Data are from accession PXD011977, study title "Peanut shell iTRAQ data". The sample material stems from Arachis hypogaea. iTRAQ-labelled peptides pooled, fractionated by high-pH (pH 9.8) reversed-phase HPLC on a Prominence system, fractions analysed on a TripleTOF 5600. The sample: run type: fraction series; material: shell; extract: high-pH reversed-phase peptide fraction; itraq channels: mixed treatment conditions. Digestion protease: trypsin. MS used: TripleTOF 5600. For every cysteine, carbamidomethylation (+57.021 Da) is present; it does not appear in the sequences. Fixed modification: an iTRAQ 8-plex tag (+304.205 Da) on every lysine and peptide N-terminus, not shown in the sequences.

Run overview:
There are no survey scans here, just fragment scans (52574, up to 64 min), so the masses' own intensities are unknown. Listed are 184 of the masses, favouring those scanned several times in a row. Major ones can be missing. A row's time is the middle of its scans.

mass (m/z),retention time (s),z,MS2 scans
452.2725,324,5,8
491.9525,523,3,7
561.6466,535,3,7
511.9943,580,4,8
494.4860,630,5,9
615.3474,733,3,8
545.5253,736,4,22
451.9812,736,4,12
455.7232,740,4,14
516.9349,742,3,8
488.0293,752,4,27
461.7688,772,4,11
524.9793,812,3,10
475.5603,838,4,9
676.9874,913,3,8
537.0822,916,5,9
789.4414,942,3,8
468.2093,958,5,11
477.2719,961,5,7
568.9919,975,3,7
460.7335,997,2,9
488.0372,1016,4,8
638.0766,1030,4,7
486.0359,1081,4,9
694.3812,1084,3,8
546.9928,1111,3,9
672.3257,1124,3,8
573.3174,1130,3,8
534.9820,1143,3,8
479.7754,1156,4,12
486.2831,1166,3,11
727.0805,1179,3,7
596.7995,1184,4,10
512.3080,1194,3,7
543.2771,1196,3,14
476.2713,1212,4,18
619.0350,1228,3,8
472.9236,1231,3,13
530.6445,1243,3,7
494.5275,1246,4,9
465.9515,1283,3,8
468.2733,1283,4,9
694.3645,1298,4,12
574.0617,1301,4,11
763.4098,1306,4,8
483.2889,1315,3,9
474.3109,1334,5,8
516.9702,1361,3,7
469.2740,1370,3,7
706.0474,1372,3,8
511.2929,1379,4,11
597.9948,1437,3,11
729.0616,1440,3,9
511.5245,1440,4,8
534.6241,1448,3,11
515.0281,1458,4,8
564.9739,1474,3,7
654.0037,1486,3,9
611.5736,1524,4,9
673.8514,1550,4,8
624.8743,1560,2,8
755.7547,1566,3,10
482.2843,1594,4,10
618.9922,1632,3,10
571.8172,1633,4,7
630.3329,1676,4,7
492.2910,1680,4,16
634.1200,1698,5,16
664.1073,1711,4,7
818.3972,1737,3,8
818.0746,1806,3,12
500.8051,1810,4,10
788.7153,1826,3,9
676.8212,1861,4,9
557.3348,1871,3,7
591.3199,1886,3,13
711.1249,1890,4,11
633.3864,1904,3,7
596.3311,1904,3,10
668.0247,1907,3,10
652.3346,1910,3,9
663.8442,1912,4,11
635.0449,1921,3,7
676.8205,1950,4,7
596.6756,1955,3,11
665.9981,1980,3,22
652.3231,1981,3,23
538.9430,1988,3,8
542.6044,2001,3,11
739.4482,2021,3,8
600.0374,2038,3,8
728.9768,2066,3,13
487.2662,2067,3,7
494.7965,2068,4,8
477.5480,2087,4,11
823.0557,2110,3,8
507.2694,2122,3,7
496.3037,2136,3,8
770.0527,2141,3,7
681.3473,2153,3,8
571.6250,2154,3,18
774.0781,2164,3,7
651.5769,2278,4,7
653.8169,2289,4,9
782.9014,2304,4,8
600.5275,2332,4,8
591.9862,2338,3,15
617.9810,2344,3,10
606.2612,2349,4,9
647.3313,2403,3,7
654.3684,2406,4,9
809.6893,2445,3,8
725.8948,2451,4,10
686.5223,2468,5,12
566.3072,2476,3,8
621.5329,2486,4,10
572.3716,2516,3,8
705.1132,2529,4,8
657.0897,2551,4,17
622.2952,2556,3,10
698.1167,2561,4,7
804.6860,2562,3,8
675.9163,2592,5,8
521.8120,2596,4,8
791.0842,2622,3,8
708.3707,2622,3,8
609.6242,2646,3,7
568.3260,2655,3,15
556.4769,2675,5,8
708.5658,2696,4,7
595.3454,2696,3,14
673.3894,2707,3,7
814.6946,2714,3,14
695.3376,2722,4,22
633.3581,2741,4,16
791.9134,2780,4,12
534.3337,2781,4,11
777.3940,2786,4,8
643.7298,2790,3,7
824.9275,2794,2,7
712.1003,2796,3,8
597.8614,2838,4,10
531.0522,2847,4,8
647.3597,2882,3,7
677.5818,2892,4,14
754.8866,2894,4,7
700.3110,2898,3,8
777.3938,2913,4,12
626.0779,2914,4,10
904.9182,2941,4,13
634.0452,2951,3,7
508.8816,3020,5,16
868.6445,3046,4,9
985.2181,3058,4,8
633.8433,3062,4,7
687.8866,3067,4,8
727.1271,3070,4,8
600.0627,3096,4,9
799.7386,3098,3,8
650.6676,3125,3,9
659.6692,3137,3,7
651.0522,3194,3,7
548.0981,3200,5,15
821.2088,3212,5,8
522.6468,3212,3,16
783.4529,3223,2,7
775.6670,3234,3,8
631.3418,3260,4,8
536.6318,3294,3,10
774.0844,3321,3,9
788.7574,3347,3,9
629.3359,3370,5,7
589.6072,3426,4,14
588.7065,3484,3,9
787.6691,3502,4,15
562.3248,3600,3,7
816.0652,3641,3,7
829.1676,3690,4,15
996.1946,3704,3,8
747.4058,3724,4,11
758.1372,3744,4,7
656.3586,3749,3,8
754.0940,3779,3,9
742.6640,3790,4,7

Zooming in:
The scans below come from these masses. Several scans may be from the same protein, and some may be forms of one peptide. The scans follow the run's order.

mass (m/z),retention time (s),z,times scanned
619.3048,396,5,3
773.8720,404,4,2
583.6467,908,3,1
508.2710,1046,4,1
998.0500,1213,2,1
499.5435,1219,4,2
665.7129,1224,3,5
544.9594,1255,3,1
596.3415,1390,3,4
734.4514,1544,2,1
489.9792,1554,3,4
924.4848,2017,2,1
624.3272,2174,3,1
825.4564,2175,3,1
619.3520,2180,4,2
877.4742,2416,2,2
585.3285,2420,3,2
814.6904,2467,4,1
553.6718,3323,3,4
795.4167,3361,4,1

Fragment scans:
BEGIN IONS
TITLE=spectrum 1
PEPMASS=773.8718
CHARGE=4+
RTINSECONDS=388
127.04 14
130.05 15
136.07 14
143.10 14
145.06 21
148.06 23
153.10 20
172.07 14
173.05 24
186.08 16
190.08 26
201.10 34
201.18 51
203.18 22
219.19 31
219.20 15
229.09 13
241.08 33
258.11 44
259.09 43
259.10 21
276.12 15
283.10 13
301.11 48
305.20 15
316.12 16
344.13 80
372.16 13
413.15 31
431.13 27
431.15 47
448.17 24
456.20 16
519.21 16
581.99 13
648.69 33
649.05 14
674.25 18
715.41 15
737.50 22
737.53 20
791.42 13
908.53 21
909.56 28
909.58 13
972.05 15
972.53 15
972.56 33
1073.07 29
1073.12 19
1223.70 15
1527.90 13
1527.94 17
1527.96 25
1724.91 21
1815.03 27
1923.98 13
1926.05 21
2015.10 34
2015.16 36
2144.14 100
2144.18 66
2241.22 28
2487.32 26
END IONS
Rank 1: KGDKADESAEAEPMDSAN(+0.98)GQE
Confidence: 90%
Source protein: a variant or close relative of ERBB-3 BINDING PROTEIN 1 (Ahy_B04g071034, A0A444ZJQ9)
Identified fragments: b12 = 2144.14, internal PMD = 344.13, internal N(+0.98)GQ = 301.11, y2-H2O = 258.11, y2-NH3 = 259.09, b11 = 2015.10, b10^3 = 648.69, b13 = 2241.22, b3 = 909.56, b9 = 1815.03, y4-NH3 = 431.13, b15 = 2487.32, y4 = 448.17, b1 = 737.50, b10-H2O = 1926.05, b6 = 1527.94, y5 = 519.21, y1-H2O = 130.05, y2 = 276.12, b10^2 = 972.53, b8^3 = 581.99, b14^3 = 791.42

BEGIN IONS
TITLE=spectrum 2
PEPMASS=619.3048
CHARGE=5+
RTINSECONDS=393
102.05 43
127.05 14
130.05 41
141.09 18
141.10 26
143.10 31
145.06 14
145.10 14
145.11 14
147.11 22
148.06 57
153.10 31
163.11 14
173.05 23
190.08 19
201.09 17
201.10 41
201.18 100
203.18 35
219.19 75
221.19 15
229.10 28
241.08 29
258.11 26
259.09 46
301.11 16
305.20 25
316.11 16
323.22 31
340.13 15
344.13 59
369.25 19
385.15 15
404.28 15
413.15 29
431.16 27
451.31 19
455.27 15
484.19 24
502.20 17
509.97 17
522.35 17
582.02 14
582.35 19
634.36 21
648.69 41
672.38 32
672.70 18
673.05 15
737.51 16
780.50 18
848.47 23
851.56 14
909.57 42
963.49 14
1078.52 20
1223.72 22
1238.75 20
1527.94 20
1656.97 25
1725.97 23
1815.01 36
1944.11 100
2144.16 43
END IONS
The same neutral mass as scan 1, at another charge and at about the same time. The peaks in common include scan 1's b1, b3, b6, b9, b10^3 and b12.
Rank 1: KGDKADESAEAEPMDSAN(+0.98)GQE
Confidence: 50%
Runners-up: KGDKADESAEAEPMDSANGQE picked at isotope +1 (confidence 40%)
The 1 Da shift has two readings: isotope or deamidation.
Source protein: a variant or close relative of ERBB-3 BINDING PROTEIN 1 (Ahy_B04g071034, A0A444ZJQ9)
Identified fragments for the first candidate: b10 = 1944.11, internal PMD = 344.13, y1 = 148.06, y2-NH3 = 259.09, immonium E = 102.05, b12 = 2144.16, b3 = 909.57, y1-H2O = 130.05, b10^3 = 648.69, b9 = 1815.01, b11^3 = 672.38, internal PMDS = 431.16, y2-H2O = 258.11, b7 = 1656.97, b8-H2O = 1725.97, b6 = 1527.94, b8^3 M+1 = 582.35, b1^2 = 369.25, internal PMDSA = 502.20, b6^3 = 509.97, internal N(+0.98)GQ = 301.11, b1 = 737.51, b8^3 = 582.02

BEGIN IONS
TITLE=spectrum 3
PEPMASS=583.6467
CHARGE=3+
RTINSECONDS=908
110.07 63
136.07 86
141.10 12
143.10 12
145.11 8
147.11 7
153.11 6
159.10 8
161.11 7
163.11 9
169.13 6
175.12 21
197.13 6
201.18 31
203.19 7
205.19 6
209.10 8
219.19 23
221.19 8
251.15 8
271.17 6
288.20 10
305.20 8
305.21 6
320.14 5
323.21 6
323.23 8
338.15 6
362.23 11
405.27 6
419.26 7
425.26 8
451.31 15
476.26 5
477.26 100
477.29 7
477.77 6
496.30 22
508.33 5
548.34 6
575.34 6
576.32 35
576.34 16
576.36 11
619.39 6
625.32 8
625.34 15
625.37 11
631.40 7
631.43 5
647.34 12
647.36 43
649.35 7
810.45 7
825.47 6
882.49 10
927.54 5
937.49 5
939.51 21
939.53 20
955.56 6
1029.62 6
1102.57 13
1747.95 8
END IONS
Rank 1: GDVAYGGSLEAHLR
Confidence: 99%
Source protein: AIG1-type G domain-containing protein (Ahy_B02g059432, A0A445AGV1)
Identified fragments: b2 = 477.26, immonium Y = 136.07, immonium H = 110.07, b4 = 647.36, y4 = 496.30, y1 = 175.12, y9 = 939.51, b3 = 576.34, y5 = 625.34, y10 = 1102.57, b1 = 362.23, y8 = 882.49, y2 = 288.20, internal AH = 209.10, internal HL = 251.15, y3 = 425.26, b5 = 810.45, y7 = 825.47, a3 = 548.34, intact tag = 305.21, y2-NH3 = 271.17, internal EAH = 338.15, internal EAH-H2O = 320.14

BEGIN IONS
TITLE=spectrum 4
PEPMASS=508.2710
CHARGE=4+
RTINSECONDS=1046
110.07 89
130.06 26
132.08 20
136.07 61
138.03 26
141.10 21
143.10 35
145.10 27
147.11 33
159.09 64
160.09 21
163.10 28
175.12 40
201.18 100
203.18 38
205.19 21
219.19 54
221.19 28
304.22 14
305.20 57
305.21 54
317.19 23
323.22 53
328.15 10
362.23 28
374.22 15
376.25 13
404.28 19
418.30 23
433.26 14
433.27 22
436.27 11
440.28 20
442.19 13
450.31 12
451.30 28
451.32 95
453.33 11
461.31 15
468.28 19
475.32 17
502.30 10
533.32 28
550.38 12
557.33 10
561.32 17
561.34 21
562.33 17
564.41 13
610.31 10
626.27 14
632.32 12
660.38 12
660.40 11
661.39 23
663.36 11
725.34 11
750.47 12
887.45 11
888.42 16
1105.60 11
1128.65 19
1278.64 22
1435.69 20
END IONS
Rank 1: unidentified

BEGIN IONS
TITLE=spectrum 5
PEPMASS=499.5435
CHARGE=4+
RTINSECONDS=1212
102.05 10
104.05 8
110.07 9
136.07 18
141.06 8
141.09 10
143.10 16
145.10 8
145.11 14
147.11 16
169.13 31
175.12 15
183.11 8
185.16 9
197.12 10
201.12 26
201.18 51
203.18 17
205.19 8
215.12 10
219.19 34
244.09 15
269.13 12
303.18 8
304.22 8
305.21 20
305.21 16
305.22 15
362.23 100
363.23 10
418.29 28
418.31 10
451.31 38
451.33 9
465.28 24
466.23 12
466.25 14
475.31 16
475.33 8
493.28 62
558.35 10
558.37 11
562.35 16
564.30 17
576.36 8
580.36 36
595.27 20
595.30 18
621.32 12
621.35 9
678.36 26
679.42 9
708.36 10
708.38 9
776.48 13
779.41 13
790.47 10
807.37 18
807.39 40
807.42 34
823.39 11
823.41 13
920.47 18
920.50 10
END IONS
Rank 1: GMAGGELVVTPVEK
Confidence: 99%
Source protein: glutamate synthase (ferredoxin) (Ahy_A06g026891, A0A445CLY7)
Identified fragments: b1 = 362.23, b2 = 493.28, b6 = 807.39, y1 = 451.31, y2 = 580.36, b5 = 678.36, a2 = 465.28, y2-H2O = 562.35, internal GGE = 244.09, y4 = 776.48, b4 = 621.32, b7 = 920.50, immonium E = 102.05, y3 = 679.42, immonium M = 104.05

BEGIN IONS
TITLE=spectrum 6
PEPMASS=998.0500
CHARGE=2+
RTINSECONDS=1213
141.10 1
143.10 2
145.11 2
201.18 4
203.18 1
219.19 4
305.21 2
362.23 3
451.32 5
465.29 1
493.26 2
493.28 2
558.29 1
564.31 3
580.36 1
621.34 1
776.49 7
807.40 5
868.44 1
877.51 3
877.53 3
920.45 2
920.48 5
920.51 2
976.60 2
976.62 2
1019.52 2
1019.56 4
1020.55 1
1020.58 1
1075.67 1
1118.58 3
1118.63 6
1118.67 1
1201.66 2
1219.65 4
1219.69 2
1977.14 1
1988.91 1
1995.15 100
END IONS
Same neutral mass as scan 5, at another charge and at about the same time. Shared peaks include scan 5's b1, b2, b6, b7, y1, y2 and y4.
Rank 1: GMAGGELVVTPVEK
Confidence: 99%
Source protein: glutamate synthase (ferredoxin) (Ahy_A06g026891, A0A445CLY7)
Identified fragments: precursor = 1995.15, y4 = 776.49, b9 = 1118.63, y1 = 451.32, b7 = 920.48, b6 = 807.40, b8 = 1019.56, b10 = 1219.65, b3 = 564.31, y5 = 877.53, b1 = 362.23, b2 = 493.28, y6 = 976.60, b10-H2O = 1201.66, intact tag = 305.21, y2 = 580.36, a2 = 465.29, y7 = 1075.67, b4 = 621.34

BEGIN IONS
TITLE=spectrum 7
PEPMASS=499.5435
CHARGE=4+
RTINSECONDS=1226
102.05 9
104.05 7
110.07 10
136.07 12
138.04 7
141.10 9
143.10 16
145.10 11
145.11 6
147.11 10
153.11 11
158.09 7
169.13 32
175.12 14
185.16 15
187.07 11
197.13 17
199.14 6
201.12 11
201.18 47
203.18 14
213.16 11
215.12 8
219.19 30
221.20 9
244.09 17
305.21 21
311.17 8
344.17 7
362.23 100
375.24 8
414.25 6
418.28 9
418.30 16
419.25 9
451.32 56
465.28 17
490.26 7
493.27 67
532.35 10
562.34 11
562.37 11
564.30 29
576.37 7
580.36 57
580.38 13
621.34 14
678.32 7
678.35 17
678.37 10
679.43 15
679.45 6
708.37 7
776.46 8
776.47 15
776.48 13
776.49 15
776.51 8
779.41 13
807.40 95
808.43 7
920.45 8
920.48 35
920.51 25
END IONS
Same precursor as scan 5 and at about the same time. Shared peaks include that scan's b4, b5, b6, b7, y1, y2, y3 and y4.
Rank 1: GMAGGELVVTPVEK
Confidence: 99%
Source protein: glutamate synthase (ferredoxin) (Ahy_A06g026891, A0A445CLY7)
Identified fragments: b1 = 362.23, b6 = 807.40, b2 = 493.27, y2 = 580.36, y1 = 451.32, b7 = 920.48, internal PV-CO = 169.13, b3 = 564.30, internal GGE = 244.09, a2 = 465.28, internal PV = 197.13, b5 = 678.35, y3 = 679.43, internal LV-CO = 185.16, b4 = 621.34, y4 = 776.48, internal LV = 213.16, internal GE = 187.07, y2-H2O = 562.34, internal VT = 201.12, immonium E = 102.05, immonium M = 104.05, internal VV = 199.14

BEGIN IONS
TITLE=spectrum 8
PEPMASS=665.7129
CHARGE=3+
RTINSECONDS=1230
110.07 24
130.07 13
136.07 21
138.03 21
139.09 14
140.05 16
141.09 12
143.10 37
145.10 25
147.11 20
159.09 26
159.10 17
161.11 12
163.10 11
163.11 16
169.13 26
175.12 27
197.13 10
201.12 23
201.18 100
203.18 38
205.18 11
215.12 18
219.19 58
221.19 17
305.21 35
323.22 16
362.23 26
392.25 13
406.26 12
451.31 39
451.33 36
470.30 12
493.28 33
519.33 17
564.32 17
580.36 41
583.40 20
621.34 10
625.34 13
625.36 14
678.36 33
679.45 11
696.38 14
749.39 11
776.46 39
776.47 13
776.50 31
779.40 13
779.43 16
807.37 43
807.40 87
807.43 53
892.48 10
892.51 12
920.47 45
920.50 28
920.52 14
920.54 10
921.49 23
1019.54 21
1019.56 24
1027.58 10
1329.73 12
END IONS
The same neutral mass as scan 5, in a different charge state and at about the same time. Recurring here: that scan's b1, b2, b5, b6, y2 and y4.
Rank 1: GMAGGELVVTPVEK
Confidence: 99%
Source protein: glutamate synthase (ferredoxin) (Ahy_A06g026891, A0A445CLY7)
Identified fragments: b6 = 807.40, b7 = 920.47, y2 = 580.36, y1 = 451.33, b2 = 493.28, b5 = 678.36, b1 = 362.23, b8 = 1019.56, b3 = 564.32, a6 = 779.40, y4 = 776.47, y3 = 679.45, b4 = 621.34

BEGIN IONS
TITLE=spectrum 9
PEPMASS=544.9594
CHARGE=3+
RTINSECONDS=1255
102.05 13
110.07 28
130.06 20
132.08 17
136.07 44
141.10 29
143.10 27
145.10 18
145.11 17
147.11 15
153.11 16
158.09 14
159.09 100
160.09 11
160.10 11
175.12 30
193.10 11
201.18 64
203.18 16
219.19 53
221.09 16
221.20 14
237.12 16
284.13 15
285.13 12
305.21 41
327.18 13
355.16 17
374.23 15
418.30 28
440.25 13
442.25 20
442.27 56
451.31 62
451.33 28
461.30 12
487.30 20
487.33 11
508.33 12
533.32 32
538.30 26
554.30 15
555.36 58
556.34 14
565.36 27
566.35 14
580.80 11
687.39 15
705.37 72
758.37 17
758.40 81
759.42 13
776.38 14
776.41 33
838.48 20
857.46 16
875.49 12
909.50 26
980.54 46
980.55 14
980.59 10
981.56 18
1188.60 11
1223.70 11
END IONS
Rank 1: IDGDAVGYVTYR
Confidence: 99%
Source protein: RRM domain-containing protein (Ahy_B05g077934, A0A444Z5X0)
Identified fragments: y6 = 758.40, b4 = 705.37, immonium Y = 136.07, intact tag = 305.21, b5 = 776.41, b2 = 533.32, y1 = 175.12, b1 = 418.30, y4 = 538.30, y7 = 857.46, y1-NH3 = 158.09, b6 = 875.49

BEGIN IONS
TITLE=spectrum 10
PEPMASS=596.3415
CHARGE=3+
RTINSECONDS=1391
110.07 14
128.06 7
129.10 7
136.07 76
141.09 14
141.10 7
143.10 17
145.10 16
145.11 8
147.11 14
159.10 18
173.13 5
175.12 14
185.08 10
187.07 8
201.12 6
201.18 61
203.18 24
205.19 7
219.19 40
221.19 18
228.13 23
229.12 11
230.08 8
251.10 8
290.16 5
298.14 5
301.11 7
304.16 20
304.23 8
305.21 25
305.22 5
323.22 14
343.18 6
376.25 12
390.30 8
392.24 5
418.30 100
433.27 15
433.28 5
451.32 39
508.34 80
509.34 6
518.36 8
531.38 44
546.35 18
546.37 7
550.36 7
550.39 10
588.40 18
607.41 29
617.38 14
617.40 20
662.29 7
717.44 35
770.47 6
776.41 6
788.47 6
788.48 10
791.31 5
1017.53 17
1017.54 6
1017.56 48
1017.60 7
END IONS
Rank 1: LIGEANDYVGK
Confidence: 99%
Source protein: glutamate synthase (ferredoxin) (Ahy_A06g026891, A0A445CLY7)
Identified fragments: b1 = 418.30, y2 = 508.34, immonium Y = 136.07, b2 = 531.38, y1 = 451.32, b4 = 717.44, y3 = 607.41, b3 = 588.40, b5 = 788.48, a1 = 390.30, b7 = 1017.54, y4 = 770.47

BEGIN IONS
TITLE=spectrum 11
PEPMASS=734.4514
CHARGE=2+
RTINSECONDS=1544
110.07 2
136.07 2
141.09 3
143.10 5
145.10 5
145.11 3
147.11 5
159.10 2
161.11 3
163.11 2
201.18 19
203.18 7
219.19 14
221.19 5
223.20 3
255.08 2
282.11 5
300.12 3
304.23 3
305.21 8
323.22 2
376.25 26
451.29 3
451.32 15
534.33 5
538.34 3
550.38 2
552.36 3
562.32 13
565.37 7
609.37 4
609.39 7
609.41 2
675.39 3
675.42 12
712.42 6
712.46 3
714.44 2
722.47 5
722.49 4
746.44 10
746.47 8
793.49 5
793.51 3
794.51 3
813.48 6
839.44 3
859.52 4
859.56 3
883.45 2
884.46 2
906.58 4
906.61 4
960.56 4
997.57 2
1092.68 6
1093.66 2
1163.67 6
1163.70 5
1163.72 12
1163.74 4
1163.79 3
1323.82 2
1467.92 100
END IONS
Rank 1: AWLALGTK
Confidence: 99%
Source protein: ERBB-3 BINDING PROTEIN 1 (Ahy_B04g071034, A0A444ZJQ9)
Identified fragments: precursor = 1467.92, b1 = 376.25, y1 = 451.32, b2 = 562.32, b3 = 675.42, b4 = 746.44, intact tag = 305.21, y3 = 609.39, y7 = 1092.68, a2 = 534.33, y4 = 722.47, b5 = 859.52, y6 = 906.61, y2 = 552.36, y5 = 793.51

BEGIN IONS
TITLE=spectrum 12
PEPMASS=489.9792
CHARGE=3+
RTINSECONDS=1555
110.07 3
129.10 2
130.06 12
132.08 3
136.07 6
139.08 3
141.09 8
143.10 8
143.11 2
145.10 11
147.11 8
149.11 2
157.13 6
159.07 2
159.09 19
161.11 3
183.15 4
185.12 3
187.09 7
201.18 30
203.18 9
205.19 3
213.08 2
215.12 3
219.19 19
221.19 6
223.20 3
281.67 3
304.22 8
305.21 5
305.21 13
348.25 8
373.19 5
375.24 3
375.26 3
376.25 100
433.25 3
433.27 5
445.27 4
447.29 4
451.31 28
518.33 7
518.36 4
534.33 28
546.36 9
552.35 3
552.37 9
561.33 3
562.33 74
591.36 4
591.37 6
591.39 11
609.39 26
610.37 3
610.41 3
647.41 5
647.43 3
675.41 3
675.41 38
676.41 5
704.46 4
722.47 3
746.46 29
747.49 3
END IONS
The same neutral mass as scan 11, at another charge and at about the same time. The peaks in common include scan 11's b1, b2, b3, b4, y1, y2, y3 and y4.
Rank 1: AWLALGTK
Confidence: 99%
Source protein: ERBB-3 BINDING PROTEIN 1 (Ahy_B04g071034, A0A444ZJQ9)
Identified fragments: b1 = 376.25, b2 = 562.33, b3 = 675.41, b4 = 746.46, a2 = 534.33, y1 = 451.31, y3 = 609.39, immonium W = 159.09, y2 = 552.37, a1 = 348.25, y3-H2O = 591.37, a3 = 647.41, y4-H2O = 704.46, y4 = 722.47

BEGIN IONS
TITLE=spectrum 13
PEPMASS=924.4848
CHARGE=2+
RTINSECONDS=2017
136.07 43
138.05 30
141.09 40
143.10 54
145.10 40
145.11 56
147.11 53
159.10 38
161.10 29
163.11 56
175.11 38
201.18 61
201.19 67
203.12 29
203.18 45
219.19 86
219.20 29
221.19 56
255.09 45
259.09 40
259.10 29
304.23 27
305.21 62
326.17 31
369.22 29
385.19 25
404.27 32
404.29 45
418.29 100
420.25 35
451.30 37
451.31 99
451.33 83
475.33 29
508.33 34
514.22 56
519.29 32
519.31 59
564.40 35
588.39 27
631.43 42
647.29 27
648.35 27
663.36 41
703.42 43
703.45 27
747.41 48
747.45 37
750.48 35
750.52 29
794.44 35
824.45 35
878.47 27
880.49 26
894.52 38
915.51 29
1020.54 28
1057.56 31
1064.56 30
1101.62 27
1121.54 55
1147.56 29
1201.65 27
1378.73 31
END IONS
Rank 1: VDEVMNEYLK
Confidence: 99%
Source protein: Short-chain dehydrogenase/reductase (Ahy_A04g018357, A0A445DDF9)
Identified fragments: y1 = 451.31, b2 = 519.31, b7 = 1121.54, b4 = 747.41, b1 = 404.29, y2 = 564.40, precursor-H2O^2 = 915.51, b5 = 878.47, b3 = 648.35

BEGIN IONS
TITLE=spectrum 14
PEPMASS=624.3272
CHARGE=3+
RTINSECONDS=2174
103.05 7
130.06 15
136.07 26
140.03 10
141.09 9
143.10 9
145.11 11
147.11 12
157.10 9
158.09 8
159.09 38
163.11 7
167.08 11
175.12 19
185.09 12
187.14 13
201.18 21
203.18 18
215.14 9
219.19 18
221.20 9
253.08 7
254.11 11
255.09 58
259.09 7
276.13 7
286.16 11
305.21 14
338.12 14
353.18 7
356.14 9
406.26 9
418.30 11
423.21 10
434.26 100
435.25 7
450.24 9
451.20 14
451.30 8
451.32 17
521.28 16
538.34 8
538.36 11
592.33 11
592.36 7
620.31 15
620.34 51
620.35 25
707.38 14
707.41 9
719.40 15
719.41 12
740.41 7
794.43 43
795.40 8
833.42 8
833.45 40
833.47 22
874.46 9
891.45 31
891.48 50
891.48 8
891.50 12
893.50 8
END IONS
Rank 1: EWVNFPSSVAFQR
Confidence: 99%
Source protein: UDP-glycosyltransferase (Ahy_A02g009889, A0A445EIG1)
Identified fragments: b1 = 434.26, b2 = 620.34, y8 = 891.48, y7 = 794.43, b4 = 833.45, immonium W = 159.09, y5 = 620.35, y1 = 175.12, y4 = 521.28, b3 = 719.40, intact tag = 305.21, y6 = 707.38, y2-NH3 = 286.16, y3 = 450.24, a1 = 406.26, y1-NH3 = 158.09

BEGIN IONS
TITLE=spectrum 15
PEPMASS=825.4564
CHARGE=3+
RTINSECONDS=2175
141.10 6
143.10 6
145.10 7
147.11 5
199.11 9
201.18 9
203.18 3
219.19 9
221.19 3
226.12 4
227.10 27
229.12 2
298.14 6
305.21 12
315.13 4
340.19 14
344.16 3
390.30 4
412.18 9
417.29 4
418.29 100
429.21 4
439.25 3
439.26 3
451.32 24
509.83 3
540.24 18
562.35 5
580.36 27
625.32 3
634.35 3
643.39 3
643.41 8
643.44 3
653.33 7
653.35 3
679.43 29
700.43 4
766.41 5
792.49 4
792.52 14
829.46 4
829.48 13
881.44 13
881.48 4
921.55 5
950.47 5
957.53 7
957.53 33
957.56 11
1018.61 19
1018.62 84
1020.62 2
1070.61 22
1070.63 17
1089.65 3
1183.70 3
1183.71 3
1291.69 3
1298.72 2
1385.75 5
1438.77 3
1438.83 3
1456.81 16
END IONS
Rank 1: LPQGEQLLDSAPEIVEK
Confidence: 99%
Source protein: Coatomer subunit beta (Ahy_B09g094594, A0A444XBN7)
Identified fragments: b1 = 418.29, y3 = 679.43, internal PE = 227.10, y2 = 580.36, y1 = 451.32, b7 = 1070.61, y6 = 1018.61, internal PQGEQ = 540.24, b11 = 1456.81, y4 = 792.52, internal PEI = 340.19, b5 = 829.48, intact tag = 305.21, internal PQGE = 412.18, internal PE-CO = 199.11, b3 = 643.41, b6 = 957.53, internal APE = 298.14, y2-H2O = 562.35, y5 = 921.55, b10 = 1385.75, a1 = 390.30, internal QGE = 315.13, b4 = 700.43, internal PQ = 226.12, b8 = 1183.70, y9 = 1291.69, b11-H2O = 1438.77, y7 = 1089.65, b9 = 1298.72

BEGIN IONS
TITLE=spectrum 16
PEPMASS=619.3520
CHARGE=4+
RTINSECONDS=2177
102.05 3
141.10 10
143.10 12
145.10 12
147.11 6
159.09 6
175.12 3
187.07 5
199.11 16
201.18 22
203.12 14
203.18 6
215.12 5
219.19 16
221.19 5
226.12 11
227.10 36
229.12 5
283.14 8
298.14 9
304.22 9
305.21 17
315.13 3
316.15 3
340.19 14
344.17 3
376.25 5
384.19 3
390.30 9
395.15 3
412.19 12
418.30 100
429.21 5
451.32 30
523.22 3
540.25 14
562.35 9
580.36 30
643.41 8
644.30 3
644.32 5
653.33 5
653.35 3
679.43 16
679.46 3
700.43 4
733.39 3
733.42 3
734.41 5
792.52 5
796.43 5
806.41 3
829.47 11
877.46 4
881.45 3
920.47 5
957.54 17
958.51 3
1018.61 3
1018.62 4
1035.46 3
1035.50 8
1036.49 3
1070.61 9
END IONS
Same neutral mass as scan 15, at another charge and at about the same time. Shared peaks include scan 15's b4, b5, b7, y1, y2, y3, y4 and y6.
Rank 1: LPQGEQLLDSAPEIVEK
Confidence: 99%
Source protein: Coatomer subunit beta (Ahy_B09g094594, A0A444XBN7)
Identified fragments: b1 = 418.30, internal PE = 227.10, y2 = 580.36, y1 = 451.32, intact tag = 305.21, y3 = 679.43, internal PE-CO = 199.11, internal PQGEQ = 540.25, internal PEI = 340.19, internal PQGE = 412.19, internal PQ = 226.12, b5 = 829.47, y2-H2O = 562.35, internal APE = 298.14, a1 = 390.30, b7 = 1070.61, internal PQG = 283.14, b3 = 643.41, internal LD = 229.12, internal PQGEQL = 653.33, y4 = 792.52, internal GE = 187.07, b4 = 700.43, internal QGE = 315.13, internal LDS = 316.15, y6 = 1018.61, immonium E = 102.05

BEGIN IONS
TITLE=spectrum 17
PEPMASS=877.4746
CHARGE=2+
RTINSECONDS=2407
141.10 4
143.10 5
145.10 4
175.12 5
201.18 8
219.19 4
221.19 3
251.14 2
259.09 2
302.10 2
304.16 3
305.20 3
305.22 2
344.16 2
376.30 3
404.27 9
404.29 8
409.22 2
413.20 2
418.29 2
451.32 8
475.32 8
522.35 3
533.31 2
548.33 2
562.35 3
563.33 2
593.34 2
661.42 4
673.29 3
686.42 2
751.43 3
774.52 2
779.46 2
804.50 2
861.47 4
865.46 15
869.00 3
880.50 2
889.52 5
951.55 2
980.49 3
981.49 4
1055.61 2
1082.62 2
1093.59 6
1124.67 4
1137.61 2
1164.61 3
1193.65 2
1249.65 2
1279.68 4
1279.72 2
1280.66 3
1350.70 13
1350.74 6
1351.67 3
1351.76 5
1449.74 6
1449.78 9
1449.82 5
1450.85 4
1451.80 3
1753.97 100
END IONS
Rank 1: VASVIDSANALSFR
Confidence: 99%
Source protein: UDP-glycosyltransferase (Ahy_A02g009889, A0A445EIG1)
Identified fragments: precursor = 1753.97, y8 = 865.46, y13 = 1350.70, b1 = 404.29, b2 = 475.32, y1 = 175.12, b6 = 889.52, y12 = 1279.68, b4 = 661.42, b3 = 562.35, y9 = 980.49, y5 = 593.34, y3 = 409.22

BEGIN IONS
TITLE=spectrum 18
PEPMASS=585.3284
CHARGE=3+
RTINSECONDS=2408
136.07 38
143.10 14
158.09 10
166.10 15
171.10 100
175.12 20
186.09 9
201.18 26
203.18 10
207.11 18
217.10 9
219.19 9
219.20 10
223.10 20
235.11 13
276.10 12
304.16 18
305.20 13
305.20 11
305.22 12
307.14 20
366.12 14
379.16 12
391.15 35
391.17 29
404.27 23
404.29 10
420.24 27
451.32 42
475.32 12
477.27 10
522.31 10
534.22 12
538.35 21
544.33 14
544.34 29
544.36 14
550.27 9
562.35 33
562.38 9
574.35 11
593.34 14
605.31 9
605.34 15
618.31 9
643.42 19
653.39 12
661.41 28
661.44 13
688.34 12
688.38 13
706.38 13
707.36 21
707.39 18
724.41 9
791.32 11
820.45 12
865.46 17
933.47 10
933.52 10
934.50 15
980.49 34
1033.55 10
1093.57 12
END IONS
Same neutral mass as scan 17, at another charge and at about the same time. Shared peaks include that scan's b2, b3, b4, y1, y5, y8 and y9.
Rank 1: VASVIDSANALSFR
Confidence: 99%
Source protein: UDP-glycosyltransferase (Ahy_A02g009889, A0A445EIG1)
Identified fragments: y9 = 980.49, b3 = 562.35, b3-H2O = 544.34, b4 = 661.41, b1 = 404.27, y1 = 175.12, b4-H2O = 643.42, y6 = 707.39, y8 = 865.46, y5 = 593.34, y10 = 1093.57, b2 = 475.32, y1-NH3 = 158.09, y4 = 522.31

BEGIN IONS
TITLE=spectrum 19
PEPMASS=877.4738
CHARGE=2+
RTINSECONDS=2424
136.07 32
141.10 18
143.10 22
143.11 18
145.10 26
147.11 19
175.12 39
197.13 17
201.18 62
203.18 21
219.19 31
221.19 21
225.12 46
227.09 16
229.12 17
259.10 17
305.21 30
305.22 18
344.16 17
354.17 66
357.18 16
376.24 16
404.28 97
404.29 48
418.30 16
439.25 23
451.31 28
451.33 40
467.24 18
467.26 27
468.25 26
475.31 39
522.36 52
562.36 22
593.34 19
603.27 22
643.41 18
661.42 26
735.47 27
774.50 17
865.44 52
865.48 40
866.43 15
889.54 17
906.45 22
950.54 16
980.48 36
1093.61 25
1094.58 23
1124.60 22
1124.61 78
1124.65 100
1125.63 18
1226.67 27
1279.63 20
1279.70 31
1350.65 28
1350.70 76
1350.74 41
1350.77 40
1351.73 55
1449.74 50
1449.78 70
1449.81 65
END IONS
Same precursor as scan 17 and at about the same time. The peaks in common include scan 17's b3, b4, b6, y1, y5, y8, y9 and y13.
Rank 1: VASVIDSANALSFR
Confidence: 99%
Source protein: UDP-glycosyltransferase (Ahy_A02g009889, A0A445EIG1)
Identified fragments: b1 = 404.28, y13 = 1350.70, y8 = 865.44, y1 = 175.12, b2 = 475.31, y9 = 980.48, intact tag = 305.21, b4 = 661.42, b3 = 562.36, y5 = 593.34, b4-H2O = 643.41, internal SANA = 344.16, b6 = 889.54, b5 = 774.50

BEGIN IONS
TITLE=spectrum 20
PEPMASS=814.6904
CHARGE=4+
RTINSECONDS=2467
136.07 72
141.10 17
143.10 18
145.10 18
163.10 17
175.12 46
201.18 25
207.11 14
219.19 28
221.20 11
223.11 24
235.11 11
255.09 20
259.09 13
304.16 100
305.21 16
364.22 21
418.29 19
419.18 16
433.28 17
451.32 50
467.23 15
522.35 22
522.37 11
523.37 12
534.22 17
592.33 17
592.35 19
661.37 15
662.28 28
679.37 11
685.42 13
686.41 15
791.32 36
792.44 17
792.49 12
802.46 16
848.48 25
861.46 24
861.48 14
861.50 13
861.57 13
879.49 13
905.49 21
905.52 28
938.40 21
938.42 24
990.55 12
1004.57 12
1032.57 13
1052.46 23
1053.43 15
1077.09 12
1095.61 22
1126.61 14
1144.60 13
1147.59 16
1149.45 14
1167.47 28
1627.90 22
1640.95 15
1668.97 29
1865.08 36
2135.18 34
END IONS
Rank 1: QEGLEVLGWRPVPVNSSVVGYYAK
Confidence: 90%
Source protein: glutamate synthase (ferredoxin) (Ahy_A06g026891, A0A445CLY7)
Identified fragments: immonium Y = 136.07, y1 = 451.32, b14 = 1865.08, b17-H2O = 2135.18, b12 = 1668.97, y4 = 848.48, b5 = 861.46, y2 = 522.35, y5 = 905.49, b1 = 433.28, a12 = 1640.95, b18^2 = 1126.61, y3 = 685.42, y6 = 1004.57, b17^2 = 1077.09

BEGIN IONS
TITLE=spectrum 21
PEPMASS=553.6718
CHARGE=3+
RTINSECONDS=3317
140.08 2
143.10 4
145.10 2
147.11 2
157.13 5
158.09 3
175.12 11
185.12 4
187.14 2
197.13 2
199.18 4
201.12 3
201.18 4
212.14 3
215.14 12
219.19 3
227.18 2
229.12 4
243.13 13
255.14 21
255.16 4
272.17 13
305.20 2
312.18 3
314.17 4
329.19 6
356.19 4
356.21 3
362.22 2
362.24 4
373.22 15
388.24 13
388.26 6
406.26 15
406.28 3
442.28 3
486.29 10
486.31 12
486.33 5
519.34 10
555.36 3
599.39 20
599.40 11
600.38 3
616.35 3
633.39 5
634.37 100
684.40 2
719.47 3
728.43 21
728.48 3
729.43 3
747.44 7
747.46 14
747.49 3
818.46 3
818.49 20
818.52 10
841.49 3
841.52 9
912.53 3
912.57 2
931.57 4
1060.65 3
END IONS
Rank 1: TIDIALELITPR
Confidence: 99%
Source protein: Coatomer subunit beta (Ahy_B09g094594, A0A444XBN7)
Identified fragments: b3 = 634.37, y6 = 728.43, y2-NH3 = 255.14, b5 = 818.49, y5 = 599.39, b1 = 406.26, y3 = 373.22, b4 = 747.46, y2 = 272.17, y4 = 486.31, internal IT = 215.14, y1 = 175.12, b2 = 519.34, y7 = 841.52, internal ID = 229.12, y3-NH3 = 356.19, b6 = 931.57, y8 = 912.53, internal ID-CO = 201.12, internal LI = 227.18, internal IT-CO = 187.14

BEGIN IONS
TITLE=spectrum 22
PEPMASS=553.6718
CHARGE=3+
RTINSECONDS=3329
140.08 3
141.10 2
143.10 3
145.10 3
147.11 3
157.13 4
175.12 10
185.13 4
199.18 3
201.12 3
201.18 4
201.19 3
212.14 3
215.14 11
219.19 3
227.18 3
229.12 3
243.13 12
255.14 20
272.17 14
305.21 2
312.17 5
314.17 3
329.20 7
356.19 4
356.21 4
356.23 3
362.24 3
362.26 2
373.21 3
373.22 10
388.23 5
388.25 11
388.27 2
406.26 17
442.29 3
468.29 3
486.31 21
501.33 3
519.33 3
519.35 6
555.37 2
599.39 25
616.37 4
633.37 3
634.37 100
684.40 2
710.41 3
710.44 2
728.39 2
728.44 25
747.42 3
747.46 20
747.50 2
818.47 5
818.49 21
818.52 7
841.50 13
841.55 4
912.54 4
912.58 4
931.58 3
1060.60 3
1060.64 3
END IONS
The same precursor as scan 21 and at about the same time. Shared peaks include scan 21's y1, y2, y3, y4, y5, y6, y7 and y8.
Rank 1: TIDIALELITPR
Confidence: 99%
Source protein: Coatomer subunit beta (Ahy_B09g094594, A0A444XBN7)
Identified fragments: b3 = 634.37, y6 = 728.44, y5 = 599.39, b5 = 818.49, y4 = 486.31, y2-NH3 = 255.14, b4 = 747.46, b1 = 406.26, y2 = 272.17, y7 = 841.50, internal LE = 243.13, internal IT = 215.14, y1 = 175.12, y3 = 373.22, b2 = 519.35, internal IA = 185.13, y8 = 912.54, y6-NH3^2 = 356.21, b3-H2O = 616.37, y3-NH3 = 356.19, b6 = 931.58, internal ALE = 314.17, y6-H2O = 710.41, internal LI-CO = 199.18, y4-H2O = 468.29, b2-H2O = 501.33, internal ID = 229.12, internal LI = 227.18

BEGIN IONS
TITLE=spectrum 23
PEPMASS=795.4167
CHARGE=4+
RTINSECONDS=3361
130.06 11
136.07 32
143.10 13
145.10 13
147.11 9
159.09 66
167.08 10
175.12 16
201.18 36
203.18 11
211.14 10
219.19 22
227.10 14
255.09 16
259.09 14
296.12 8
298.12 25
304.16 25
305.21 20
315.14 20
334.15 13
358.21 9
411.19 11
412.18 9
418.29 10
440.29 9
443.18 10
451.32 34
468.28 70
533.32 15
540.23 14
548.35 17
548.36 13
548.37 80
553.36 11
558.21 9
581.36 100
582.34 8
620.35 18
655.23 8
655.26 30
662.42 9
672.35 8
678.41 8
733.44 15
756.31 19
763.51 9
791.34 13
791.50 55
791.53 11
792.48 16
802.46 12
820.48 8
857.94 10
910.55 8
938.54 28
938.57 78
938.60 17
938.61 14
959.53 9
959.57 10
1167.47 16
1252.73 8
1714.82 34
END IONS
Rank 1: YLPLFWQLVPPSEEDTPEANPK
Confidence: 99%
Source protein: glutamate synthase (ferredoxin) (Ahy_A06g026891, A0A445CLY7)
Identified fragments: b2 = 581.36, y2 = 548.37, b5 = 938.57, b1 = 468.28, immonium W = 159.09, b4 = 791.50, y1 = 451.32, y13 = 1714.82, intact tag = 305.21, internal PPSEE = 540.23, internal PE = 227.10, internal FW = 334.15, internal PPSE = 411.19, a2 = 553.36, y13^2 = 857.94, internal LP = 211.14, internal PSEE = 443.18, internal PEAN = 412.18, internal PLF = 358.21, y6 = 959.53, y3 = 662.42, a1 = 440.29, internal PLFWQ = 672.35, b7 = 1252.73, b3 = 678.41

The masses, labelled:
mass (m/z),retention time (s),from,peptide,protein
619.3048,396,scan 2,KGDKADESAEAEPMDSAN(+0.98)GQE (uncertain),a variant or close relative of ERBB-3 BINDING PROTEIN 1 (A0A444ZJQ9)
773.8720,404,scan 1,KGDKADESAEAEPMDSAN(+0.98)GQE,a variant or close relative of ERBB-3 BINDING PROTEIN 1 (A0A444ZJQ9)
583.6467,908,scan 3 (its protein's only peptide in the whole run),GDVAYGGSLEAHLR,AIG1-type G domain-containing protein (A0A445AGV1) (rests on one peptide)
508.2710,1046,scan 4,unknown,-
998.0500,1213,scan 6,GMAGGELVVTPVEK,glutamate synthase (ferredoxin) (A0A445CLY7)
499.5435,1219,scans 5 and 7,GMAGGELVVTPVEK,glutamate synthase (ferredoxin) (A0A445CLY7)
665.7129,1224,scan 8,GMAGGELVVTPVEK,glutamate synthase (ferredoxin) (A0A445CLY7)
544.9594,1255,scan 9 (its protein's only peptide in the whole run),IDGDAVGYVTYR,RRM domain-containing protein (A0A444Z5X0) (rests on one peptide)
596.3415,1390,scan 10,LIGEANDYVGK,glutamate synthase (ferredoxin) (A0A445CLY7)
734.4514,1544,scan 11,AWLALGTK,ERBB-3 BINDING PROTEIN 1 (A0A444ZJQ9)
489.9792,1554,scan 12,AWLALGTK,ERBB-3 BINDING PROTEIN 1 (A0A444ZJQ9)
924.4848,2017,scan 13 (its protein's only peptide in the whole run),VDEVMNEYLK,Short-chain dehydrogenase/reductase (A0A445DDF9) (rests on one peptide)
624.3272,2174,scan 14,EWVNFPSSVAFQR,UDP-glycosyltransferase (A0A445EIG1)
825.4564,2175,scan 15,LPQGEQLLDSAPEIVEK,Coatomer subunit beta (A0A444XBN7)
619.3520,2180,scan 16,LPQGEQLLDSAPEIVEK,Coatomer subunit beta (A0A444XBN7)
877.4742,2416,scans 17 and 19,VASVIDSANALSFR,UDP-glycosyltransferase (A0A445EIG1)
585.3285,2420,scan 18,VASVIDSANALSFR,UDP-glycosyltransferase (A0A445EIG1)
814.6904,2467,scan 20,QEGLEVLGWRPVPVNSSVVGYYAK,glutamate synthase (ferredoxin) (A0A445CLY7)
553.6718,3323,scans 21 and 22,TIDIALELITPR,Coatomer subunit beta (A0A444XBN7)
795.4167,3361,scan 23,YLPLFWQLVPPSEEDTPEANPK,glutamate synthase (ferredoxin) (A0A445CLY7)

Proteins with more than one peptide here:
- Scans 1, 2, 11 and 12: 2 peptides of ERBB-3 BINDING PROTEIN 1 (Ahy_B04g071034, A0A444ZJQ9) or of its close relatives.
- Scans 5, 6, 7, 8, 10, 20 and 23: 4 peptides of glutamate synthase (ferredoxin) (Ahy_A06g026891, A0A445CLY7). These scans cover residues 207-230, 1428-1452 and 1590-1611 of its 1627 residues.
- Scans 14, 17, 18 and 19: 2 peptides of UDP-glycosyltransferase (Ahy_A02g009889, A0A445EIG1). These scans cover residues 170-182 and 206-219 of its 350 residues.
- Scans 15, 16, 21 and 22: 2 peptides of Coatomer subunit beta (Ahy_B09g094594, A0A444XBN7). These scans cover residues 161-177 and 336-347 of its 976 residues.